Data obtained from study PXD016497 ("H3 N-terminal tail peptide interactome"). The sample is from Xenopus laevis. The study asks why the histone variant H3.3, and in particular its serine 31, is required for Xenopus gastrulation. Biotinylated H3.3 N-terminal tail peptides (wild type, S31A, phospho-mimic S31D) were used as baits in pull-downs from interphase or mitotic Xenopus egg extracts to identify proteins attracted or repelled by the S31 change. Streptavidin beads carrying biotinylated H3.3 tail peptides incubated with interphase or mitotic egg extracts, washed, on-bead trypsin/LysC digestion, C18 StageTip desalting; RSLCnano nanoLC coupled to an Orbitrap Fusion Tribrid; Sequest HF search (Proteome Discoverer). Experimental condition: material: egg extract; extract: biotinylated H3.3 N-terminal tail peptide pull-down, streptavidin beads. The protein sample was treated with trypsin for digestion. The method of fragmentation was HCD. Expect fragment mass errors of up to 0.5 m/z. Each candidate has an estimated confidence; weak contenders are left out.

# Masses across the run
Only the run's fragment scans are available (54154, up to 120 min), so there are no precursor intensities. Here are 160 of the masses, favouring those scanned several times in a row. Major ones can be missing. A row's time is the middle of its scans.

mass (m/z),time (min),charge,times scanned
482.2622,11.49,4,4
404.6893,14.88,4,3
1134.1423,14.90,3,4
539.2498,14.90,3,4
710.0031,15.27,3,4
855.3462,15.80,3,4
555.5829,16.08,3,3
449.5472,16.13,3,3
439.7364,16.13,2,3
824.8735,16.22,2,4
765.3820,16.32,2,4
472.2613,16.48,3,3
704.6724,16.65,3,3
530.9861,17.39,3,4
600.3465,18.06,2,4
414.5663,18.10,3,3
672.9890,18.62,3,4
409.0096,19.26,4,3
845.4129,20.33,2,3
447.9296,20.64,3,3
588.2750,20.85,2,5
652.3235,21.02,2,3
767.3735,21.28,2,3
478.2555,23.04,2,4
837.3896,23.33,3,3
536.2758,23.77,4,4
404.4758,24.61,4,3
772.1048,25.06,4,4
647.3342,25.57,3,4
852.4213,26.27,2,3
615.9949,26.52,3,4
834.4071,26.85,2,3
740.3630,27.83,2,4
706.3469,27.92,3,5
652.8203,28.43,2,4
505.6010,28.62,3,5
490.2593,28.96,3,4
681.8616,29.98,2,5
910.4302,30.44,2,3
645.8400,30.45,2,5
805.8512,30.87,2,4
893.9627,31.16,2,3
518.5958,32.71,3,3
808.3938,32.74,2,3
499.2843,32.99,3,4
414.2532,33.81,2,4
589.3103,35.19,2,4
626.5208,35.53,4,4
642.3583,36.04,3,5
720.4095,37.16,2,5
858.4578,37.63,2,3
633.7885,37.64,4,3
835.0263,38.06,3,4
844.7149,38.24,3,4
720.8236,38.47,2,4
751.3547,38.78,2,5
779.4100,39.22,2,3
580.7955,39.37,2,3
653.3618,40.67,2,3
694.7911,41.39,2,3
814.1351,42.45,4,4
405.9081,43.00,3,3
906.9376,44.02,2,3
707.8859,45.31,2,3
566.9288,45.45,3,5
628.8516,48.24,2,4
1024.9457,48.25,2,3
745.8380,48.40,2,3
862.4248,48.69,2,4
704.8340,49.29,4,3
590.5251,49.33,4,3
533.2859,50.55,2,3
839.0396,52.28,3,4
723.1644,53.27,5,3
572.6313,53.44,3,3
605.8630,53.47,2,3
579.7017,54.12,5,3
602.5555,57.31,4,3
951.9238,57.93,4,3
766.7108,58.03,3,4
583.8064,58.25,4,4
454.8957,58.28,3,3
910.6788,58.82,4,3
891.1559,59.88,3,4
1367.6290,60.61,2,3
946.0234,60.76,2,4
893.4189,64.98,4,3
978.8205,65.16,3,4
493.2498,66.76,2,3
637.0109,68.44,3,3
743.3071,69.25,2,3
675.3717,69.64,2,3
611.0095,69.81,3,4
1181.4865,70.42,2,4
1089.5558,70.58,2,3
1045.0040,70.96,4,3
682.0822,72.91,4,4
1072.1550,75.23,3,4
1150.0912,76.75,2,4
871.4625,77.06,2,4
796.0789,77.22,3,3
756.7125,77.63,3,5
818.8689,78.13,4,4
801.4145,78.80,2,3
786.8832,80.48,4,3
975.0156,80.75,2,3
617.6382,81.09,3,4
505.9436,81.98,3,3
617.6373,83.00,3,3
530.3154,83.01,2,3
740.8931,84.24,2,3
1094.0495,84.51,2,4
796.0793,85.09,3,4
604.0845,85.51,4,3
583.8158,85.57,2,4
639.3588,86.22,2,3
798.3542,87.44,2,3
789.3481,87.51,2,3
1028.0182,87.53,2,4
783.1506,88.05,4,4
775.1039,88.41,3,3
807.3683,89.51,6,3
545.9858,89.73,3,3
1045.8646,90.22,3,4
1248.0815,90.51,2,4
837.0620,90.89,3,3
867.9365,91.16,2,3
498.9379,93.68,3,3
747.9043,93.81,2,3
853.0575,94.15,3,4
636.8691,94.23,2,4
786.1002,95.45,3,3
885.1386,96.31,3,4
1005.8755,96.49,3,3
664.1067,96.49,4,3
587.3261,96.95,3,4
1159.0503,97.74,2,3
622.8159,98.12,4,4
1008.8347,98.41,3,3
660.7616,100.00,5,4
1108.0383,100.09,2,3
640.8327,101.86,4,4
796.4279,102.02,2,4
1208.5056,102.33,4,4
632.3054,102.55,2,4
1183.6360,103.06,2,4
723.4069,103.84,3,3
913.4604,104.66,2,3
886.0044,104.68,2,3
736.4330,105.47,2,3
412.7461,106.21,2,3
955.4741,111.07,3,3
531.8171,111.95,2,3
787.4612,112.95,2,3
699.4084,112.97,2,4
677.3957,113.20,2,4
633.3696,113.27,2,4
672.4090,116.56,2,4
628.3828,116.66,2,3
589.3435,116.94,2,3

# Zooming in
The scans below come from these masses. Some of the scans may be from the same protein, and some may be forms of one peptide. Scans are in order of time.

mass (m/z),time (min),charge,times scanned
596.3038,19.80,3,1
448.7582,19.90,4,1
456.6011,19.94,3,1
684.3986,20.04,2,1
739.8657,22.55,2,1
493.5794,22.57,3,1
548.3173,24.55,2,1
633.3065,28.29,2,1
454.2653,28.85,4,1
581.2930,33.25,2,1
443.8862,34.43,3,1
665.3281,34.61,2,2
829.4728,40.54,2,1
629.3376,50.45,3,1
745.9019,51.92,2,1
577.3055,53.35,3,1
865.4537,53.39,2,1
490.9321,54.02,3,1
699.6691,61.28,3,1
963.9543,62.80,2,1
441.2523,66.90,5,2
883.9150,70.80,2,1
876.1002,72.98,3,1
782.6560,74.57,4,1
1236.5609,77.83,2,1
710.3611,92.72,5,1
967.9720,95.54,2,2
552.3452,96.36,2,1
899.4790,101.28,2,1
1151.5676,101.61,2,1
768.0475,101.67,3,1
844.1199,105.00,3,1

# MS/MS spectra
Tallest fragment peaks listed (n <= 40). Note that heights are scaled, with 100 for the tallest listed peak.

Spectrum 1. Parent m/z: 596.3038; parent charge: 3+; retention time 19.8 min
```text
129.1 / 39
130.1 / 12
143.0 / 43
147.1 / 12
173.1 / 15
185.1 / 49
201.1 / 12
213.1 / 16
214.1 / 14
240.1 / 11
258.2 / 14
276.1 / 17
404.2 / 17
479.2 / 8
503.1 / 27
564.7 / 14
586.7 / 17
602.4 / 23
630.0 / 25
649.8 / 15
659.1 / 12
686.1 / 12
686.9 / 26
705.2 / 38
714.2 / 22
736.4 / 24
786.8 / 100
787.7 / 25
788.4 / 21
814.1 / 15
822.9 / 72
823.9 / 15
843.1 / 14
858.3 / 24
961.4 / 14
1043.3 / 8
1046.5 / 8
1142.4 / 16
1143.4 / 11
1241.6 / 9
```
Annotation: 129.1 = y1-H2O; 143.0 = b2; 147.1 = y1; 258.2 = y2-H2O; 276.1 = y2; 404.2 = y3; 602.4 = y5; 649.8 = y11^2; 714.2 = y12^2; 814.1 = y14-H2O^2; 822.9 = y14^2; 858.3 = y15^2; 1046.5 = y9
Rank 1: AAAFQDHDETVVVKEK (near certain, 99%)
Source protein: Talin-1 isoform X1 (LOC733283, A0A8J1LD42)

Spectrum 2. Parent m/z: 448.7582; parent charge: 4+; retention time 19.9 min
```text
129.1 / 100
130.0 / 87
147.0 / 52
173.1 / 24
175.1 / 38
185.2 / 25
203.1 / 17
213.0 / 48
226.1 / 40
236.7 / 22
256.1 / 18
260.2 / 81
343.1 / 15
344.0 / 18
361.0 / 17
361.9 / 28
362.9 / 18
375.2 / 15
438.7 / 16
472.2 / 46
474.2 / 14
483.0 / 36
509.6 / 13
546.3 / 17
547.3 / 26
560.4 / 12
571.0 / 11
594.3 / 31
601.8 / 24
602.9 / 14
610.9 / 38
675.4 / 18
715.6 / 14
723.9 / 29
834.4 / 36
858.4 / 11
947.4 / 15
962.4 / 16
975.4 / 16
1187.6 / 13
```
Annotation: 129.1 = y1-H2O; 147.0 = y1; 173.1 = b4^2; 175.1 = a2; 185.2 = b2-H2O; 203.1 = b2; 236.7 = y4^2; 256.1 = b3-H2O; 260.2 = y2; 375.2 = y3; 472.2 = y4; 483.0 = y13^3; 547.3 = y10^2; 560.4 = b11^2; 601.8 = b12-H2O^2; 610.9 = b12^2; 675.4 = y12^2; 723.9 = y13^2
Rank 1: TTAAPKQPRPATVPDLK as its M+1 isotope (near certain, 99%)
Source protein: Microtubule-associated protein (XELAEV_18032736mg, A0A974HDC1)

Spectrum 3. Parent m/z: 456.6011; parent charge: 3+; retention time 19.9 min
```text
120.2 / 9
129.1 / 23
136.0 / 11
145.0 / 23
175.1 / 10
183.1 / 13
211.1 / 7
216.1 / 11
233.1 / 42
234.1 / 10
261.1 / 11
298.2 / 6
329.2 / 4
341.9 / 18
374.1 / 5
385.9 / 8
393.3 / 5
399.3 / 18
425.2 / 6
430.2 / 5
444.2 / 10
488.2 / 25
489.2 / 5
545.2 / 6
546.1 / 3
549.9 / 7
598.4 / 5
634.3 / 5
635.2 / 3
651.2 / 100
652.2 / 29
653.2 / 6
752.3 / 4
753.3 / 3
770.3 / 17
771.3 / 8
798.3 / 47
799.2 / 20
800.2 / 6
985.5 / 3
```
Annotation: 129.1 = y1-H2O; 145.0 = a2; 216.1 = y2-H2O; 385.9 = y8^2; 399.3 = y12^3; 444.2 = y4; 549.9 = y11^2; 752.3 = y8-H2O; 770.3 = y8; 771.3 = y8+i; 985.5 = y10
Rank 1: TAPLSKPSAAPLSK (very likely, 90%)
Source protein: Microtubule-associated protein (XELAEV_18032736mg, A0A974HDC1)

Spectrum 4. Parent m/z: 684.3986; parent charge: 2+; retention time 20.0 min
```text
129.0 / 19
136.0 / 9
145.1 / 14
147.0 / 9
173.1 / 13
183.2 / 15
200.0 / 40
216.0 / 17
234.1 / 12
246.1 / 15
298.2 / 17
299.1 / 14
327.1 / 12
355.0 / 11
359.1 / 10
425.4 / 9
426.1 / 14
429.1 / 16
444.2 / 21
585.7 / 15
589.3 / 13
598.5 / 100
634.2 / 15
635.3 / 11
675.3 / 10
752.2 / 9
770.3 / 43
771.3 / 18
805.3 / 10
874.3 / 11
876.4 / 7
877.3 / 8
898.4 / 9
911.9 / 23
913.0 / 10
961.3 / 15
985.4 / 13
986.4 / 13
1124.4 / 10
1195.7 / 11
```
The same neutral mass as scan 3, at another charge and at about the same time. The peaks in common include that scan's y4, y8 and y10.
Annotation: 129.0 = y1-H2O; 145.1 = a2; 147.0 = y1; 173.1 = b2; 216.0 = y2-H2O; 234.1 = y2; 355.0 = a4; 426.1 = y4-H2O; 444.2 = y4; 598.5 = y12^2 or b6; 634.2 = y13^2; 675.3 = precursor-H2O^2; 770.3 = y8; 771.3 = y8+i; 898.4 = y9; 985.4 = y10; 1195.7 = y12
Rank 1: TAPLSKPSAAPLSK (near certain, 99%)
Source protein: Microtubule-associated protein (XELAEV_18032736mg, A0A974HDC1)

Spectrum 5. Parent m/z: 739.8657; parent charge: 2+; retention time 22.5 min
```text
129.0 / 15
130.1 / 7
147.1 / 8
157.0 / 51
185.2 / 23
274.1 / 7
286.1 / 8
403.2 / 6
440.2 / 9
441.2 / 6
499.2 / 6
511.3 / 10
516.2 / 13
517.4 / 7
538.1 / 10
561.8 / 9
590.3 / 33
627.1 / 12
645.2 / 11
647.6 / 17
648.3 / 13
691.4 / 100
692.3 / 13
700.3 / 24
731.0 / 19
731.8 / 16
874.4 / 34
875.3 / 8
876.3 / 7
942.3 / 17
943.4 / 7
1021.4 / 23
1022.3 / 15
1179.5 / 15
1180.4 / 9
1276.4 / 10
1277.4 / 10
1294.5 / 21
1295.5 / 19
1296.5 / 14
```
Annotation: 129.0 = y1-H2O; 147.1 = y1; 157.0 = a2; 185.2 = b2; 440.2 = b5-H2O; 499.2 = y4-NH3; 511.3 = y8^2; 516.2 = y4; 561.8 = y9^2; 590.3 = y10^2; 645.2 = y5; 647.6 = y11^2; 731.0 = precursor-H2O^2; 874.4 = y7; 875.3 = y7+i; 1021.4 = y8; 1022.3 = y8+i; 1179.5 = y10; 1180.4 = y10+i; 1276.4 = y11-H2O; 1277.4 = y11-NH3; 1294.5 = y11; 1295.5 = y11+i
Rank 1: ALDGTFNDENRVK (near certain, 99%)
Source protein: Talin-1 isoform X1 (LOC733283, A0A8J1LD42)

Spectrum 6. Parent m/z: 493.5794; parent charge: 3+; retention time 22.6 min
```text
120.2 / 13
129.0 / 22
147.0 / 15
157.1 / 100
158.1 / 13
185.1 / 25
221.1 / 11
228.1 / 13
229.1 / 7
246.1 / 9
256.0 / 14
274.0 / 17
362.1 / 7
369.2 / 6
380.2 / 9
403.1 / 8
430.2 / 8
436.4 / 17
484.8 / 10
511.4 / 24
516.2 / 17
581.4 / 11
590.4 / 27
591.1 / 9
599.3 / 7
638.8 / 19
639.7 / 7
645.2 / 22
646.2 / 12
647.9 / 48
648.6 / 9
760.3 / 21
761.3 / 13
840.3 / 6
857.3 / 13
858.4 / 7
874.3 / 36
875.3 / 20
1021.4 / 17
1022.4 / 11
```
Same neutral mass as scan 5, in a different charge state and at about the same time. Shared peaks include that scan's y1, y4, y5, y7, y8, y8^2, y10^2 and y11^2.
Annotation: 129.0 = y1-H2O; 147.0 = y1; 157.1 = a2; 185.1 = b2; 228.1 = y2-H2O; 246.1 = y2; 430.2 = a5; 511.4 = y8^2; 516.2 = y4; 590.4 = y10^2; 638.8 = y11-H2O^2; 645.2 = y5; 646.2 = y5+i; 647.9 = y11^2; 760.3 = y6; 761.3 = y6+i; 857.3 = y7-NH3; 858.4 = y7-NH3+i; 874.3 = y7; 875.3 = y7+i; 1021.4 = y8; 1022.4 = y8+i
Rank 1: ALDGTFNDENRVK (near certain, 99%)
Source protein: Talin-1 isoform X1 (LOC733283, A0A8J1LD42)

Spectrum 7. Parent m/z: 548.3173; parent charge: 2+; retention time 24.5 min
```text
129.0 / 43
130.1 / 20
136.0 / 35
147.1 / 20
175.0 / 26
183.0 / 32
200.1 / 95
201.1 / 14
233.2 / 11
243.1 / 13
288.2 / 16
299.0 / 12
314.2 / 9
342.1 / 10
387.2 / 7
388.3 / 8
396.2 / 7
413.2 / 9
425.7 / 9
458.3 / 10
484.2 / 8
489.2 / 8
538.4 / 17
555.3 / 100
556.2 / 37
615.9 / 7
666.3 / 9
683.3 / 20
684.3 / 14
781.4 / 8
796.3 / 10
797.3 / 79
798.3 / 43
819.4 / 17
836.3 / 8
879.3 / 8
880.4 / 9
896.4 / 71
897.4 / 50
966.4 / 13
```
Annotation: 175.0 = y1; 183.0 = b2-NH3; 200.1 = b2; 288.2 = y2; 299.0 = b3; 342.1 = y6^2; 387.2 = y3; 396.2 = b4-NH3; 413.2 = b4; 458.3 = y4; 555.3 = y5; 556.2 = y5+i; 666.3 = y6-NH3; 683.3 = y6; 797.3 = y7; 798.3 = y7+i; 879.3 = y8-NH3; 896.4 = y8; 897.4 = y8+i
Rank 1: AQVNQPAVLR (near certain, 99%)
Source protein: Deoxyribose-phosphate aldolase (dera.S, Q5M957)

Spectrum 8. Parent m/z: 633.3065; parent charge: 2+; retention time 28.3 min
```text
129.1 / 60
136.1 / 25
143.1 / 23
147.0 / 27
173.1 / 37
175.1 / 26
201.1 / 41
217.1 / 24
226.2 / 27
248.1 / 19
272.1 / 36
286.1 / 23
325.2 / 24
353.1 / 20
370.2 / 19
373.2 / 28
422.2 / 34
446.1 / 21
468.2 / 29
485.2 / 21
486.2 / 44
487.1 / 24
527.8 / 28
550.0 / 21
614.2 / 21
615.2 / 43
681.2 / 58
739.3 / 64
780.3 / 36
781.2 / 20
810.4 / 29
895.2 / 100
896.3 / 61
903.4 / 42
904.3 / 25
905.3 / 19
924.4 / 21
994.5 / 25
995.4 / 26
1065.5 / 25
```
Annotation: 129.1 = y1-H2O; 147.0 = y1; 173.1 = a2; 201.1 = b2; 248.1 = y2; 272.1 = b3; 353.1 = b4-H2O; 422.2 = y4; 468.2 = b5-H2O; 486.2 = b5; 681.2 = y6; 780.3 = y7; 781.2 = y7+i; 895.2 = y8; 896.3 = y8+i; 994.5 = y9; 1065.5 = y10
Rank 1: EAAVDVMQSSTK (near certain, 99%)
Source protein: Chromatin assembly factor 1 subunit A (XELAEV_18006108mg, A0A974DZ97)

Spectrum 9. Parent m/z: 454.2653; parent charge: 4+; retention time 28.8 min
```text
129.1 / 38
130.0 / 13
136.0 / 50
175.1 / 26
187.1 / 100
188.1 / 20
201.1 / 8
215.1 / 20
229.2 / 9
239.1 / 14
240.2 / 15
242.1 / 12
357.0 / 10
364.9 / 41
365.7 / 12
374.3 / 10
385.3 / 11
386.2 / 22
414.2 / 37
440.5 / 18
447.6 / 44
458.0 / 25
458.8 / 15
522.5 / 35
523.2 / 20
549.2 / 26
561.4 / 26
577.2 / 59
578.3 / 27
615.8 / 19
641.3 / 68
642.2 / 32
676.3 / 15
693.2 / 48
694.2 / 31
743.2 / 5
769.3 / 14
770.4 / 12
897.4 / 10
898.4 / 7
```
Annotation: 129.1 = a1; 136.0 = imm(Y); 175.1 = y1; 385.3 = y7^2; 414.2 = b4; 523.2 = b9^2; 549.2 = a5; 577.2 = b5; 578.3 = b5+i; 641.3 = y6; 642.2 = y6+i; 676.3 = b6; 693.2 = b12^2; 769.3 = y7; 897.4 = y8; 898.4 = y8+i
Rank 1: RASVYVQLQKPNAAIR (near certain, 99%)
Source protein: MGC79131 protein (st13.L, Q6AZU4)

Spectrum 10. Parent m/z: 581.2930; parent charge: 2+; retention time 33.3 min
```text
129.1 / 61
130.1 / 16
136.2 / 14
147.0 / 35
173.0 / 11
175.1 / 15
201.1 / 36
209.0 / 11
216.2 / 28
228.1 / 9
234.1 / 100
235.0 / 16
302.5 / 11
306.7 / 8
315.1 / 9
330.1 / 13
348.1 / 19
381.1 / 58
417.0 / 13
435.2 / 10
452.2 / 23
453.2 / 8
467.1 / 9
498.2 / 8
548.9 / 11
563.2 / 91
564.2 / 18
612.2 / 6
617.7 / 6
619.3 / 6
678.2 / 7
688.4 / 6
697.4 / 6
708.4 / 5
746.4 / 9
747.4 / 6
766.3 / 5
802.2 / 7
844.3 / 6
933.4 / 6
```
Annotation: -
Rank 1: no peptide assigned

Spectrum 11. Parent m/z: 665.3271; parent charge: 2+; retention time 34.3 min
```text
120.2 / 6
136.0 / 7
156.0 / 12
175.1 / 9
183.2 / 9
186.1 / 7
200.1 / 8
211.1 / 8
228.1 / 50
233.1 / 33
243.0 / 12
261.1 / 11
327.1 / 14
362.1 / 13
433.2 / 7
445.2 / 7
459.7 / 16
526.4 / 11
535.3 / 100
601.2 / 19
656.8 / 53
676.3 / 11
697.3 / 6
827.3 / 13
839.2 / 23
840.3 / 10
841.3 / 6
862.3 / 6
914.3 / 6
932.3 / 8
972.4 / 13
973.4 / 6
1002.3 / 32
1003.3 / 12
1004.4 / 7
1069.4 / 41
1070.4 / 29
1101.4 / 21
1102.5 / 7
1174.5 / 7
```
Annotation: 136.0 = imm(Y); 186.1 = y2-H2O; 200.1 = a2; 211.1 = b2-NH3; 228.1 = b2; 243.0 = y3-H2O; 261.1 = y3; 327.1 = b3; 362.1 = y4; 433.2 = y5; 656.8 = precursor-NH3^2; 676.3 = y7; 839.2 = y8; 840.3 = y8+i; 1002.3 = y9; 1003.3 = y9+i; 1101.4 = y10; 1102.5 = y10+i
Rank 1: INVYYNEATGGK as its M+1 isotope (very likely, 85%); FLPSELREDSH (long shot, 10%)
Different peptides fit this precursor.
Source protein: Tubulin beta-4 chain (tubb4, P30883)

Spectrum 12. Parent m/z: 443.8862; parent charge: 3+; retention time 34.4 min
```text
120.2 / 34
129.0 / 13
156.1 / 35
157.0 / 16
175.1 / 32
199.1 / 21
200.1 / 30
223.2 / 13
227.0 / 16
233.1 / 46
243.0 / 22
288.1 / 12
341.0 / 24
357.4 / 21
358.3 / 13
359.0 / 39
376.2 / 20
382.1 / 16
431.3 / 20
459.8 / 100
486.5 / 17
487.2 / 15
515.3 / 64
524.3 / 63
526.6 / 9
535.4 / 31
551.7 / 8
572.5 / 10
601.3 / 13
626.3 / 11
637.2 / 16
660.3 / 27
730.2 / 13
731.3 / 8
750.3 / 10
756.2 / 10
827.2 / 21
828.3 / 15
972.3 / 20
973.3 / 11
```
Annotation: 120.2 = imm(F); 156.1 = y1; 233.1 = a2; 243.0 = y2; 288.1 = b5^2; 357.4 = y9^3; 486.5 = y8^2 or b8^2; 535.4 = y9^2; 756.2 = y6; 972.3 = y8 or b8
Rank 1: FLPSELREDSH (near certain, 99%)
Source protein: Talin-1 isoform X1 (LOC733283, A0A8J1LD42)

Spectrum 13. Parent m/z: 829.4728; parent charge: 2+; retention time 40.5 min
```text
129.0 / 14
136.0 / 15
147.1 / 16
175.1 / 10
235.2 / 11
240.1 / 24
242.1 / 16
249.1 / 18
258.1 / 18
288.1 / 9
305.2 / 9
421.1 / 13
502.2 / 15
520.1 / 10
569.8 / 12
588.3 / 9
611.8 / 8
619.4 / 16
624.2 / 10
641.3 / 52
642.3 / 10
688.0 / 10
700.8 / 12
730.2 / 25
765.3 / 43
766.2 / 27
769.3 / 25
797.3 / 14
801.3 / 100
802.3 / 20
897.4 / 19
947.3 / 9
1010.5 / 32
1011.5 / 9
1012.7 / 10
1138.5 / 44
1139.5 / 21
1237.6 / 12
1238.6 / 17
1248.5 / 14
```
Relative to scan 9, the neutral mass is about 156.10 Da lighter. Recurring here: that scan's y1, y6, y7 and y8. Shifted by that mass: scan 9's b4 to 258.1 (b3 here), b5 to 421.1 (b4 here), b6 to 520.1 (b5 here).
Annotation: 136.0 = imm(Y); 175.1 = y1; 240.1 = b3-H2O; 258.1 = b3; 288.1 = y2; 421.1 = b4; 502.2 = b5-H2O; 520.1 = b5; 569.8 = y10^2; 619.4 = y11^2; 624.2 = y6-NH3; 641.3 = y6; 642.3 = y6+i; 700.8 = y12^2; 769.3 = y7; 897.4 = y8; 1010.5 = y9; 1011.5 = y9+i; 1138.5 = y10; 1139.5 = y10+i; 1237.6 = y11
Rank 1: ASVYVQLQKPNAAIR (near certain, 99%)
Source protein: MGC79131 protein (st13.L, Q6AZU4)

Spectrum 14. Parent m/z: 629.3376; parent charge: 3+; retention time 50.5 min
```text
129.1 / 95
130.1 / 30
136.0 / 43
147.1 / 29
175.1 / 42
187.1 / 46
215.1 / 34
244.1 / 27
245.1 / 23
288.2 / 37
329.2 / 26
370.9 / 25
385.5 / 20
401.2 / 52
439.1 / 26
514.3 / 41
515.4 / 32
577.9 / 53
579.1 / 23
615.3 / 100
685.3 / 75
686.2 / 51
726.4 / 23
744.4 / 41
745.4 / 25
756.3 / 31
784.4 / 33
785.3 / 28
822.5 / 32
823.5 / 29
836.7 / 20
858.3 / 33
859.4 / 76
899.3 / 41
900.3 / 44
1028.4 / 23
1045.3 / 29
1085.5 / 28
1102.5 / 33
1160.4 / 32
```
Annotation: 175.1 = y1; 187.1 = a2; 215.1 = b2; 288.2 = y2; 401.2 = y3; 514.3 = y4; 615.3 = y5; 685.3 = b6; 726.4 = y6-H2O; 744.4 = y6; 745.4 = y6+i; 784.4 = b7; 836.7 = y14^2; 858.3 = y7; 899.3 = b8; 1028.4 = b9; 1085.5 = y9-NH3; 1102.5 = y9
Rank 1: TLREQGVDENETLLLR (near certain, 99%)
Source protein: Talin-1 isoform X1 (LOC733283, A0A8J1LD42)

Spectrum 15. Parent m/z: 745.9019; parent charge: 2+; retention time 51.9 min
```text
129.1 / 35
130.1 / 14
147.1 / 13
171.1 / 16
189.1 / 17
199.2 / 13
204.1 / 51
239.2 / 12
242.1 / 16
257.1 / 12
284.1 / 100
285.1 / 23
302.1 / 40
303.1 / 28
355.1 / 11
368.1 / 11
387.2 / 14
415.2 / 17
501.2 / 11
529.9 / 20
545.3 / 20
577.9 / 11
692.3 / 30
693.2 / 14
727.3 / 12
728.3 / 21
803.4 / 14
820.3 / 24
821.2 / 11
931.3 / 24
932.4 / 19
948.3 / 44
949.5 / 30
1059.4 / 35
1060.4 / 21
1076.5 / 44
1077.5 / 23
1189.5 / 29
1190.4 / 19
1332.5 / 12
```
Annotation: 129.1 = y1-H2O; 147.1 = y1; 171.1 = b2-H2O; 189.1 = b2; 204.1 = y2; 284.1 = b3-H2O; 302.1 = b3; 387.2 = a4; 415.2 = b4; 545.3 = y5; 692.3 = y6; 693.2 = y6+i; 803.4 = y7-NH3; 820.3 = y7; 821.2 = y7+i; 931.3 = y8-NH3; 948.3 = y8; 949.5 = y8+i; 1059.4 = y9-NH3; 1076.5 = y9; 1077.5 = y9+i; 1189.5 = y10; 1190.4 = y10+i
Rank 1: STLLQQQFNQVGK (near certain, 99%)
Source protein: Talin-1 isoform X1 (LOC733283, A0A8J1LD42)

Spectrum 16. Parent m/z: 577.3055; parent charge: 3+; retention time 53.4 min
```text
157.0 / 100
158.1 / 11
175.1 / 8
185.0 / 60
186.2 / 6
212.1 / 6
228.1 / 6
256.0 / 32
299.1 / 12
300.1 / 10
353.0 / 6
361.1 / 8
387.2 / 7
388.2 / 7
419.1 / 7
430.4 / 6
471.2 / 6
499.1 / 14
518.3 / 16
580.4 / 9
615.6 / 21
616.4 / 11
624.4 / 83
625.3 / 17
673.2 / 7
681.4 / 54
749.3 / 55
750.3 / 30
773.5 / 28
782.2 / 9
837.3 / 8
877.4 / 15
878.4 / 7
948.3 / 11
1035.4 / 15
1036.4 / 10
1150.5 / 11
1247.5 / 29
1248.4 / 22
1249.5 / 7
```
Annotation: 157.0 = a2 or y1-H2O; 175.1 = y1; 185.0 = b2; 228.1 = a3; 256.0 = b3; 361.1 = y2; 471.2 = y3-H2O; 518.3 = y8^2; 624.4 = y10^2; 681.4 = y11^2; 749.3 = y5; 750.3 = y5+i; 773.5 = y13^2; 782.2 = b8; 877.4 = y6; 878.4 = y6+i; 948.3 = y7; 1035.4 = y8; 1036.4 = y8+i; 1150.5 = y9; 1247.5 = y10; 1248.4 = y10+i
Rank 1: AIAINPDSAQPYKWR (near certain, 99%)
Source protein: MGC79131 protein (st13.L, Q6AZU4)

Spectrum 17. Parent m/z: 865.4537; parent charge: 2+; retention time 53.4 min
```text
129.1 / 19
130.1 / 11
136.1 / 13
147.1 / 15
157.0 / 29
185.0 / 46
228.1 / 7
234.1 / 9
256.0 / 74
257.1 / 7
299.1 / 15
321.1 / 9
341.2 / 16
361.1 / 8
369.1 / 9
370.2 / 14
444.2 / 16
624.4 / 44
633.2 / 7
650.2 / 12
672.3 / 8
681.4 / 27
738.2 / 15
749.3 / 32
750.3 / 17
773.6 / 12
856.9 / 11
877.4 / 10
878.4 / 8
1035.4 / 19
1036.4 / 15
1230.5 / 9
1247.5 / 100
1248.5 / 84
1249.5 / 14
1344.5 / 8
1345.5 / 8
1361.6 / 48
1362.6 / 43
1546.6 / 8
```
The same neutral mass as scan 16, in a different charge state and at about the same time. Recurring here: that scan's y2, y5, y6, y8, y10, y10^2, y11^2 and y13^2.
Annotation: 136.1 = imm(Y); 157.0 = a2 or y1-H2O; 185.0 = b2; 228.1 = a3; 256.0 = b3; 341.2 = a4; 361.1 = y2; 369.1 = b4; 624.4 = y10^2; 672.3 = y11-H2O^2; 681.4 = y11^2; 738.2 = y12^2; 749.3 = y5; 750.3 = y5+i; 773.6 = y13^2; 877.4 = y6; 1035.4 = y8; 1036.4 = y8+i; 1230.5 = y10-NH3; 1247.5 = y10; 1248.5 = y10+i; 1344.5 = y11-NH3; 1345.5 = y11-NH3+i; 1361.6 = y11; 1362.6 = y11+i
Rank 1: AIAINPDSAQPYKWR (near certain, 99%)
Source protein: MGC79131 protein (st13.L, Q6AZU4)

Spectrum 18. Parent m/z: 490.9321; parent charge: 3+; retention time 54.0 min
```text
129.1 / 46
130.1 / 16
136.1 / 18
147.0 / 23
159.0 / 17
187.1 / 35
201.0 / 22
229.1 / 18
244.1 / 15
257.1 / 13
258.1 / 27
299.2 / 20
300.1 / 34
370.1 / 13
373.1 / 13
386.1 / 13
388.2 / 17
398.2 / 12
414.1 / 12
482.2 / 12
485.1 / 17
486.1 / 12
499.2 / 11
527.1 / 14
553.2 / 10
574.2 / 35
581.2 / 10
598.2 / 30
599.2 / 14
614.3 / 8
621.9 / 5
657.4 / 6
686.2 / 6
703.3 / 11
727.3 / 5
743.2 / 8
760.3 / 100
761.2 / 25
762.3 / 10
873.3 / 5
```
Annotation: 129.1 = y1-H2O; 147.0 = y1; 201.0 = a2; 229.1 = b2; 257.1 = y2-H2O; 258.1 = y2-NH3; 300.1 = b3; 370.1 = y3-H2O; 388.2 = y3; 485.1 = precursor-H2O^3; 499.2 = y4-H2O or a5; 527.1 = b5; 574.2 = y5; 581.2 = b6-NH3; 598.2 = b6; 599.2 = b6+i; 621.9 = y12^2; 703.3 = y6; 743.2 = y7-NH3; 760.3 = y7; 761.2 = y7+i; 873.3 = y8
Rank 1: VEAINALGEGELQK (near certain, 99%)
Source protein: MGC79131 protein (st13.L, Q6AZU4)

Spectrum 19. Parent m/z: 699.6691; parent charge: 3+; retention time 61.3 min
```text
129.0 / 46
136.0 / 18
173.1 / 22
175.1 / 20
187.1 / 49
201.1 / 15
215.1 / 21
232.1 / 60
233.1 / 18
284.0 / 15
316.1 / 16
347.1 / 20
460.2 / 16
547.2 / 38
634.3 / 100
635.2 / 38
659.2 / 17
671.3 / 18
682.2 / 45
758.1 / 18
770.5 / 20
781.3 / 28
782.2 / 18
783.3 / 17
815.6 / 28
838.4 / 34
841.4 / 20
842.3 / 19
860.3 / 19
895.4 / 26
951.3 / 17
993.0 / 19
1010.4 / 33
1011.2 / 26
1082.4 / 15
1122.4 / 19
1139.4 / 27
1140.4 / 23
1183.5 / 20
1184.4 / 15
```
Annotation: 175.1 = y1; 215.1 = y2-NH3; 232.1 = y2; 347.1 = y3; 460.2 = y4; 547.2 = y5; 634.3 = y6; 635.2 = y6+i; 659.2 = a6 or b12^2; 781.3 = y7; 782.2 = y7+i; 841.4 = b8-H2O; 895.4 = y8; 1010.4 = y9; 1011.2 = y9+i; 1122.4 = y10-NH3; 1139.4 = y10; 1140.4 = y10+i
Rank 1: AMKENLATVEDNFSSIDGR (near certain, 99%)
Source protein: Dynactin subunit 2-B (dctn2-b, Q6IRB3)

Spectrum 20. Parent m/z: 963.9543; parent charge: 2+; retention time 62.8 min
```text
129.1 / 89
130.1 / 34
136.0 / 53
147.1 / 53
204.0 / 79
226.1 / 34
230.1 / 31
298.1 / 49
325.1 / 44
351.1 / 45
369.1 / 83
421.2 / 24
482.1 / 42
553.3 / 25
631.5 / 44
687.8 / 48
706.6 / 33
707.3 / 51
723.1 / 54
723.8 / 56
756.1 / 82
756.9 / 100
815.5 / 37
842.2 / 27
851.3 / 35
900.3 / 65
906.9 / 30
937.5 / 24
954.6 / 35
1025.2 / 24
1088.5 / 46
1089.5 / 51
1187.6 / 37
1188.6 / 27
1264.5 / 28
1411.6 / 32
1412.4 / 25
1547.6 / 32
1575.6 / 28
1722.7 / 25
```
Annotation: 129.1 = y1-H2O; 147.1 = y1; 298.1 = y2; 351.1 = y3-H2O; 369.1 = y3; 421.2 = b4; 482.1 = y4; 553.3 = y5; 631.5 = b11^2; 687.8 = b12^2; 815.5 = b15^2; 851.3 = b7; 954.6 = precursor-H2O^2
Rank 1: LLGHWEDSAHDLAIAC[+47.9847]K (very likely, 85%)
Source protein: MGC79131 protein (st13.L, Q6AZU4)

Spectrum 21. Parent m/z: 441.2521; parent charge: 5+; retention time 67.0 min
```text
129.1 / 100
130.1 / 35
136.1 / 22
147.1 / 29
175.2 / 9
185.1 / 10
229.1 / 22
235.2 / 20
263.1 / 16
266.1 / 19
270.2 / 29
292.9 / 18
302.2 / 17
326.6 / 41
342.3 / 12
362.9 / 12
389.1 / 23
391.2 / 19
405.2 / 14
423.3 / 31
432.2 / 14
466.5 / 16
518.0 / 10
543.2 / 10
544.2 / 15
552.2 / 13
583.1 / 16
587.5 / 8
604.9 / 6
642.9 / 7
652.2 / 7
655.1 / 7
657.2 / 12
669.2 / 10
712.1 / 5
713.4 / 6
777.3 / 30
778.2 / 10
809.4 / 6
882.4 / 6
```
Annotation: 129.1 = y1-H2O; 136.1 = imm(Y); 147.1 = y1; 266.1 = b2; 389.1 = y6^2 or b10^3; 405.2 = y3-H2O or b7^2; 423.3 = y3; 552.2 = y4; 583.1 = b10^2; 657.2 = b11^2; 713.4 = b12^2; 777.3 = y6; 778.2 = y6+i; 809.4 = b7
Rank 1: HKPGFLELKDFLPKEYIK (near certain, 99%)
Source protein: Talin-1 isoform X1 (LOC733283, A0A8J1LD42)

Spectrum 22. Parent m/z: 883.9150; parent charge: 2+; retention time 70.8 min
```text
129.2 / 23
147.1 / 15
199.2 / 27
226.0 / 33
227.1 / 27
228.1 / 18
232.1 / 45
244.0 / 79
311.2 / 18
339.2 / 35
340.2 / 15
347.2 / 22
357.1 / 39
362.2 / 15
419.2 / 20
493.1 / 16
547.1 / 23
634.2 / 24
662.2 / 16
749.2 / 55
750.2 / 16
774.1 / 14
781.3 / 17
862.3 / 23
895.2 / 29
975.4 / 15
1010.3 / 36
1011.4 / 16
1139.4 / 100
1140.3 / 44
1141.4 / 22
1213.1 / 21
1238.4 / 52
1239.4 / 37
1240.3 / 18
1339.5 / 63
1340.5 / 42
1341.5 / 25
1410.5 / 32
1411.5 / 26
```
Against scan 19, the neutral mass is about 330.17 Da lighter. Shared peaks include scan 19's y2, y3, y5, y6, y7, y8, y9 and y10.
Annotation: 226.0 = b2-H2O; 232.1 = y2; 244.0 = b2; 339.2 = b3-H2O; 347.2 = y3; 357.1 = b3; 547.1 = y5; 634.2 = y6; 781.3 = y7; 895.2 = y8; 1010.3 = y9; 1011.4 = y9+i; 1139.4 = y10; 1140.3 = y10+i; 1238.4 = y11; 1239.4 = y11+i; 1339.5 = y12; 1340.5 = y12+i; 1410.5 = y13; 1411.5 = y13+i
Rank 1: ENLATVEDNFSSIDGR (near certain, 99%)
Source protein: Dynactin subunit 2-B (dctn2-b, Q6IRB3)

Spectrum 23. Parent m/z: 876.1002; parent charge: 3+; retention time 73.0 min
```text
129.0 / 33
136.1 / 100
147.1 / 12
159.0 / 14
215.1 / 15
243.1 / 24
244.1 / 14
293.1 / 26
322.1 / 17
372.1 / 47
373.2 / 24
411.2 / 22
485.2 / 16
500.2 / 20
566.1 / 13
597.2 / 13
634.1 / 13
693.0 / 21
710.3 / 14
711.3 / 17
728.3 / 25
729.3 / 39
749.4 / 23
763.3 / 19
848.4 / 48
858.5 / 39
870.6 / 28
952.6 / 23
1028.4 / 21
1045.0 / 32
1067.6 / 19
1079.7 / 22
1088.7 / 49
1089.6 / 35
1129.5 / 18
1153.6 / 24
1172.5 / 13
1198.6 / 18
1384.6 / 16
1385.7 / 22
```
Annotation: 129.0 = y1-H2O; 136.1 = imm(Y); 147.1 = y1; 159.0 = b2; 322.1 = b3; 500.2 = y4; 693.0 = y13^2; 749.4 = y14^2; 858.5 = y7; 870.6 = y16^2; 1028.4 = y9; 1045.0 = y19^2; 1079.7 = y20-H2O^2; 1088.7 = y20^2; 1129.5 = b10; 1198.6 = y11; 1384.6 = y13
Rank 1: TGYESGEYEILGEGLGIKETPQQK (near certain, 98%)
Source protein: Dynactin subunit 2-B (dctn2-b, Q6IRB3)

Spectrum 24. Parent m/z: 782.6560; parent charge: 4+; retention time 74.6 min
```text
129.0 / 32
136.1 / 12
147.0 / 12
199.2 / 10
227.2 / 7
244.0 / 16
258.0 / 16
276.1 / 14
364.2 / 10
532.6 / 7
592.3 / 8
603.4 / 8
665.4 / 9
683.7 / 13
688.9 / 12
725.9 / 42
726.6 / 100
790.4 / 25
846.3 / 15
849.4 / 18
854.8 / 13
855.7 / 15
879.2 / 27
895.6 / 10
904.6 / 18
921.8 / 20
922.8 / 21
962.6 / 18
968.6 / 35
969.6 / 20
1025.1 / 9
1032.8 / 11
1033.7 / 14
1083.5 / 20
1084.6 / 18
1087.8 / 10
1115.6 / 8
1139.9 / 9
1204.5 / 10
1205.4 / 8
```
Annotation: 129.0 = y1-H2O; 147.0 = y1; 199.2 = a2; 227.2 = b2; 258.0 = y2-H2O; 276.1 = y2; 364.2 = b3; 532.6 = b9^2; 592.3 = b5; 688.9 = y18^3; 726.6 = y13^2; 790.4 = y14^2; 849.4 = b7; 854.8 = y15^2; 879.2 = y23^3; 895.6 = y16-H2O^2; 904.6 = y16^2; 962.6 = b8; 968.6 = y17^2; 1083.5 = y19^2; 1139.9 = y20^2; 1204.5 = y21^2 or y11-H2O
Rank 1: LLHEVQELTQEVEKTQSTLKESATEEK (near certain, 99%)
Source protein: Dynactin subunit 2-B (dctn2-b, Q6IRB3)

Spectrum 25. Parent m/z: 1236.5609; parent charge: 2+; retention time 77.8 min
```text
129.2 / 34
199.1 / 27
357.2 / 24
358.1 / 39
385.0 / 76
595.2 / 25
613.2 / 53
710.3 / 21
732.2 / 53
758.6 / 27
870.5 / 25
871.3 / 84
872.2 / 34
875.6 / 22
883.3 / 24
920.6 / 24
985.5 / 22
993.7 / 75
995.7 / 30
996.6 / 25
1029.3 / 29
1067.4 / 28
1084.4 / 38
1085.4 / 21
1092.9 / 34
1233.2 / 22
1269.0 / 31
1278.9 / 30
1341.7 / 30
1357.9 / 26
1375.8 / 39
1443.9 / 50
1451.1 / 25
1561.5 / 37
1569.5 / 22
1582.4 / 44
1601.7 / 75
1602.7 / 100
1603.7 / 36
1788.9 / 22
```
Annotation: 358.1 = b3; 870.5 = y7; 871.3 = b8; 872.2 = b8+i; 985.5 = y8; 993.7 = y18^2; 1067.4 = y9-NH3; 1084.4 = y9; 1085.4 = y9+i; 1375.8 = y12; 1601.7 = y14; 1602.7 = b15; 1603.7 = b15+i
Rank 1: LDEEPTGEPEGSFVDYQTTMVK (very likely, 90%)
Source protein: Talin-1 isoform X1 (LOC733283, A0A8J1LD42)

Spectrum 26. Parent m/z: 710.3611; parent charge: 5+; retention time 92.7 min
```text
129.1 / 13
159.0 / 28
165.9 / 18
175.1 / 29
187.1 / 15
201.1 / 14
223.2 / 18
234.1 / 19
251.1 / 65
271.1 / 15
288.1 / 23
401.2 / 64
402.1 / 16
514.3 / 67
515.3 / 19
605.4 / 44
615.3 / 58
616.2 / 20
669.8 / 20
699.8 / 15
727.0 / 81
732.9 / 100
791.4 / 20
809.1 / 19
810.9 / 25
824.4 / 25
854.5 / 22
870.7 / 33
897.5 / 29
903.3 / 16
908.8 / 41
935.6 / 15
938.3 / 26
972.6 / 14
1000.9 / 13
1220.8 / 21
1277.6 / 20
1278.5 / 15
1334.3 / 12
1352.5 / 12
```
Against scan 14, this peptide measures about 1661.78 Da heavier. Recurring here: that scan's y1, y2, y3, y4 and y5.
Annotation: 159.0 = imm(W); 175.1 = y1; 201.1 = y3^2; 234.1 = b4^2 or b2-NH3; 251.1 = b2; 271.1 = y2-NH3; 288.1 = y2; 401.2 = y3; 402.1 = y3+i; 514.3 = y4; 515.3 = y4+i; 615.3 = y5; 616.2 = y5+i; 732.9 = y19^3; 809.1 = y21^3; 824.4 = b7; 854.5 = b22^3; 870.7 = y22^3; 897.5 = b23^3; 908.8 = y23^3; 935.6 = b24^3; 938.3 = b8; 1352.5 = b11
Rank 1: LHTDDELNWLDPGRTLREQGVDENETLLLR (very likely, 90%)
Source protein: Talin-1 isoform X1 (LOC733283, A0A8J1LD42)

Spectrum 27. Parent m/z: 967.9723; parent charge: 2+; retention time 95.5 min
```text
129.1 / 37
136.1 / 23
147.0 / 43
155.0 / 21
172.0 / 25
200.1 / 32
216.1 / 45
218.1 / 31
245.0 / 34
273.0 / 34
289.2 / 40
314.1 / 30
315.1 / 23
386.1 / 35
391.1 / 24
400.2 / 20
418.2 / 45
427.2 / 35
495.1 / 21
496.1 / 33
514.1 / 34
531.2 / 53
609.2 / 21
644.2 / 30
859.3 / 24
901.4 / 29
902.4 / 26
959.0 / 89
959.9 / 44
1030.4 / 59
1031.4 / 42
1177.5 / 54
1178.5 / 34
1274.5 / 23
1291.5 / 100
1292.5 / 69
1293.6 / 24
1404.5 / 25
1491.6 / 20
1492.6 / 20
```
Annotation: 129.1 = y1-H2O; 147.0 = y1; 172.0 = a2; 200.1 = b2; 218.1 = y2; 289.2 = y3; 315.1 = b3; 400.2 = y4-H2O; 418.2 = y4; 427.2 = b4-NH3; 514.1 = b5-NH3; 531.2 = b5 or y5; 644.2 = b6; 859.3 = y15-H2O^2; 901.4 = y8; 959.0 = precursor-H2O^2; 1030.4 = y9; 1031.4 = y9+i; 1177.5 = y10; 1178.5 = y10+i; 1274.5 = y11-NH3 or b11-NH3; 1291.5 = b11 or y11; 1404.5 = b12; 1491.6 = y13; 1492.6 = y13+i
Rank 1: QADESLNFEEQILEAAK (near certain, 99%)
Source protein: Talin-1 isoform X1 (LOC733283, A0A8J1LD42)

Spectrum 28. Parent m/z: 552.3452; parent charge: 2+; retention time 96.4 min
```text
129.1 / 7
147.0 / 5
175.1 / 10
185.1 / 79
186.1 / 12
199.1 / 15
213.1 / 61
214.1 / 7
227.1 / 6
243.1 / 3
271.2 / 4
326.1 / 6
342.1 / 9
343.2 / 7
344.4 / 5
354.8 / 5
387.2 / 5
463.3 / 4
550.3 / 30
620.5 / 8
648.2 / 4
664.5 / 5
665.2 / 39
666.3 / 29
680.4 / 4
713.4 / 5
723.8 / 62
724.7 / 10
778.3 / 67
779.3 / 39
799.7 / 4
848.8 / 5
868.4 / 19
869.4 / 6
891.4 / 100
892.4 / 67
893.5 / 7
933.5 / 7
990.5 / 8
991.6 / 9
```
Annotation: 175.1 = y1; 185.1 = a2; 213.1 = b2; 271.2 = y2-NH3; 326.1 = b3; 387.2 = y3; 550.3 = y4; 648.2 = y5-NH3; 665.2 = y5; 778.3 = y6; 779.3 = y6+i; 891.4 = y7; 892.4 = y7+i; 990.5 = y8
Rank 1: LVILDYVIR (near certain, 99%)
Source protein: Phosphatidylinositol 4-kinase type 2-beta (pi4k2b, Q6DCQ8)

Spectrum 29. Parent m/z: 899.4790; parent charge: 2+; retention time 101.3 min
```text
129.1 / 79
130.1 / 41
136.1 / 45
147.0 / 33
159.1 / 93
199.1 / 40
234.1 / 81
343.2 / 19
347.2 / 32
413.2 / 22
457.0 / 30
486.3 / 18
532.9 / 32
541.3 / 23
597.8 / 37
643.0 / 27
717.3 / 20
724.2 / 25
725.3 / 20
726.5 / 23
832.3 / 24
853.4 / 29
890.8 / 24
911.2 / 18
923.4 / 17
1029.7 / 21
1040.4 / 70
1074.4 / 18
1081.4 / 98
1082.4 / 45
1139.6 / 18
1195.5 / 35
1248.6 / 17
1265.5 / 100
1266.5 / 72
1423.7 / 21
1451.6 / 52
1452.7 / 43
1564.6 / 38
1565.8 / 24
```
Annotation: 129.1 = y1-H2O; 147.0 = y1; 234.1 = y2; 343.2 = b3; 347.2 = y3; 457.0 = b4; 532.9 = y4; 541.3 = b10^2; 597.8 = b11^2; 717.3 = y6; 724.2 = b7; 726.5 = b13^2; 832.3 = y7; 853.4 = b8; 1074.4 = y9; 1081.4 = b10; 1082.4 = b10+i; 1248.6 = b12-NH3; 1265.5 = b12; 1266.5 = b12+i; 1423.7 = a13; 1451.6 = b13; 1452.7 = b13+i; 1564.6 = b14; 1565.8 = b14+i
Rank 1: [+42.0106]-SGRNPGIELDLAWISK (near certain, 99%)
Source protein: Deoxyribose-phosphate aldolase (dera.S, Q5M957)

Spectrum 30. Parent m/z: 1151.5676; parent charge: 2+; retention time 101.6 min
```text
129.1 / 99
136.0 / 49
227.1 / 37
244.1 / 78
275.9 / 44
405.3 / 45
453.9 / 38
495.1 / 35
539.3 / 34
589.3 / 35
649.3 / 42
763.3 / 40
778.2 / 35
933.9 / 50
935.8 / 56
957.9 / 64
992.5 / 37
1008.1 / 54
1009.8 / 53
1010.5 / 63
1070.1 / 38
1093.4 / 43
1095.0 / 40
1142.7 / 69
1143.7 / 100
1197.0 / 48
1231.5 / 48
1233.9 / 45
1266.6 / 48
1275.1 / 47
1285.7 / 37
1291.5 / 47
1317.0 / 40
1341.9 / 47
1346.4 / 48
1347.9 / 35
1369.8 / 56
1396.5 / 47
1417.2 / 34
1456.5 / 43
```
Annotation: 129.1 = y1-H2O; 136.0 = imm(Y); 275.9 = y2; 405.3 = y3; 649.3 = y5; 778.2 = y6; 1095.0 = y18^2; 1142.7 = precursor-H2O^2; 1233.9 = y10; 1396.5 = y11
Rank 1: IGITNYDEYSLVREIMEEK (very likely, 90%)
Source protein: Talin-1 isoform X1 (LOC733283, A0A8J1LD42)

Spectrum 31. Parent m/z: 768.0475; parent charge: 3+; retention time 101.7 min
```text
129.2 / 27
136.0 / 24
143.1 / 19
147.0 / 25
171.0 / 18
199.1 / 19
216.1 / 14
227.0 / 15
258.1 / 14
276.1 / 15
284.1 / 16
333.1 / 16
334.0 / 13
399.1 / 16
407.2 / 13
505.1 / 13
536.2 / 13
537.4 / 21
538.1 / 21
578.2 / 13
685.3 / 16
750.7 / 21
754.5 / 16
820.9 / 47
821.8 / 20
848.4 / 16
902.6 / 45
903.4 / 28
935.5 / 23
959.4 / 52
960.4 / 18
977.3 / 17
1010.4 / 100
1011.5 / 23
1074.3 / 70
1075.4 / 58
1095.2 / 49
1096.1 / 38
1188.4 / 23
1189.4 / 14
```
Annotation: 129.2 = y1-H2O; 136.0 = imm(Y); 143.1 = a2; 147.0 = y1; 171.0 = b2; 258.1 = y2-H2O; 276.1 = y2; 284.1 = b3; 536.2 = y4; 685.3 = b12^2; 820.9 = y13^2; 902.6 = y14^2; 959.4 = y15^2; 1010.4 = y16^2; 1095.2 = y18^2
Rank 1: IGITNYDEYSLVREIMEEK (near certain, 99%)
Source protein: Talin-1 isoform X1 (LOC733283, A0A8J1LD42)

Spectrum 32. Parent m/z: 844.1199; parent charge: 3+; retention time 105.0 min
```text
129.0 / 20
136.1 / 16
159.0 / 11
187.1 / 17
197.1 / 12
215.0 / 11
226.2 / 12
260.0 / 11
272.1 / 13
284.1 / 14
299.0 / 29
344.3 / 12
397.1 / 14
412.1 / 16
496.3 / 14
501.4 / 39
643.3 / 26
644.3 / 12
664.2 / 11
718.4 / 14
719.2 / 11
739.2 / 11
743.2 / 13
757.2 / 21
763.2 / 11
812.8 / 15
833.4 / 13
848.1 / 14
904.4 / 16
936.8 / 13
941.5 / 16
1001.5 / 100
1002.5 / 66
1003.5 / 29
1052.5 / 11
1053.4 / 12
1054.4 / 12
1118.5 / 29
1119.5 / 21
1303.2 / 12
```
Annotation: 129.0 = y1-H2O; 187.1 = a2; 197.1 = b2-H2O; 215.0 = b2; 260.0 = y2; 501.4 = y9^2; 718.4 = y6; 812.8 = y15-H2O^2; 833.4 = y7; 904.4 = y8; 1001.5 = y9; 1002.5 = y9+i; 1118.5 = b10; 1119.5 = b10+i
Rank 1: ITFPKEGDETPSNIPADIVFVLK (very likely, 90%)
Source protein: J domain-containing protein (XELAEV_18018953mg, A0A974DFX5)

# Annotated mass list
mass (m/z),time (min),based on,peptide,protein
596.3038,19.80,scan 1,AAAFQDHDETVVVKEK,Talin-1 isoform X1 (A0A8J1LD42)
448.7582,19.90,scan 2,TTAAPKQPRPATVPDLK as its M+1 isotope,Microtubule-associated protein (A0A974HDC1)
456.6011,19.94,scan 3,TAPLSKPSAAPLSK,Microtubule-associated protein (A0A974HDC1)
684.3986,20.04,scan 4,TAPLSKPSAAPLSK,Microtubule-associated protein (A0A974HDC1)
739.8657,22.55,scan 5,ALDGTFNDENRVK,Talin-1 isoform X1 (A0A8J1LD42)
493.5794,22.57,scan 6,ALDGTFNDENRVK,Talin-1 isoform X1 (A0A8J1LD42)
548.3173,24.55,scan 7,AQVNQPAVLR,dera.S
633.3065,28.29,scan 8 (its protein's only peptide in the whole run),EAAVDVMQSSTK,Chromatin assembly factor 1 subunit A (A0A974DZ97) (rests on one peptide)
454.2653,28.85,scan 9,RASVYVQLQKPNAAIR,st13.L
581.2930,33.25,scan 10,unlabelled,-
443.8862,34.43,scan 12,FLPSELREDSH,Talin-1 isoform X1 (A0A8J1LD42)
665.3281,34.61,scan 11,INVYYNEATGGK as its M+1 isotope,tubb4
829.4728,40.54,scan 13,ASVYVQLQKPNAAIR,st13.L
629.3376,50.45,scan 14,TLREQGVDENETLLLR,Talin-1 isoform X1 (A0A8J1LD42)
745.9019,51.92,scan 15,STLLQQQFNQVGK,Talin-1 isoform X1 (A0A8J1LD42)
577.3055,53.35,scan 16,AIAINPDSAQPYKWR,st13.L
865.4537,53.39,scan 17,AIAINPDSAQPYKWR,st13.L
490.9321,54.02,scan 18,VEAINALGEGELQK,st13.L
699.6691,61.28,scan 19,AMKENLATVEDNFSSIDGR,dctn2-b
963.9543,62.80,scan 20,LLGHWEDSAHDLAIAC[+47.9847]K,st13.L
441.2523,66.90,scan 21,HKPGFLELKDFLPKEYIK,Talin-1 isoform X1 (A0A8J1LD42)
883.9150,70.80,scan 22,ENLATVEDNFSSIDGR,dctn2-b
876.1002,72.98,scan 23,TGYESGEYEILGEGLGIKETPQQK,dctn2-b
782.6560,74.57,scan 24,LLHEVQELTQEVEKTQSTLKESATEEK,dctn2-b
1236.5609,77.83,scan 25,LDEEPTGEPEGSFVDYQTTMVK,Talin-1 isoform X1 (A0A8J1LD42)
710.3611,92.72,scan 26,LHTDDELNWLDPGRTLREQGVDENETLLLR,Talin-1 isoform X1 (A0A8J1LD42)
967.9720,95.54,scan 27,QADESLNFEEQILEAAK,Talin-1 isoform X1 (A0A8J1LD42)
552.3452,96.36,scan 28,LVILDYVIR,pi4k2b
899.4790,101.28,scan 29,[+42.0106]-SGRNPGIELDLAWISK,dera.S
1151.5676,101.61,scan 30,IGITNYDEYSLVREIMEEK,Talin-1 isoform X1 (A0A8J1LD42)
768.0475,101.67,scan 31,IGITNYDEYSLVREIMEEK,Talin-1 isoform X1 (A0A8J1LD42)
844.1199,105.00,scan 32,ITFPKEGDETPSNIPADIVFVLK,J domain-containing protein (A0A974DFX5)

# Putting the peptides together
- Scans 1, 5, 6, 12, 14, 15, 21, 25, 26, 27, 30 and 31: 10 peptides of Talin-1 isoform X1 (LOC733283, A0A8J1LD42). These scans cover residues 119-137, 165-194, 255-272, 429-441, 1562-1574, 1855-1876, 2351-2367, 2494-2509 and 2548-2558 of its 2558 residues.
- Scans 2, 3 and 4: 2 peptides of Microtubule-associated protein (XELAEV_18032736mg, A0A974HDC1). These scans cover residues 942-955 and 964-980 of its 1211 residues.
- Scans 7 and 29: 2 peptides of Deoxyribose-phosphate aldolase (dera.S, Q5M957). These scans cover residues 2-27 of its 318 residues.
- Scans 9, 13, 16, 17, 18 and 20: 5 peptides of MGC79131 protein (st13.L, Q6AZU4). These scans cover residues 117-130, 152-167, 172-186 and 192-208 of its 376 residues.
- Scans 19, 22, 23 and 24: 4 peptides of Dynactin subunit 2-B (dctn2-b, Q6IRB3). These scans cover residues 79-102, 106-132 and 379-397 of its 403 residues.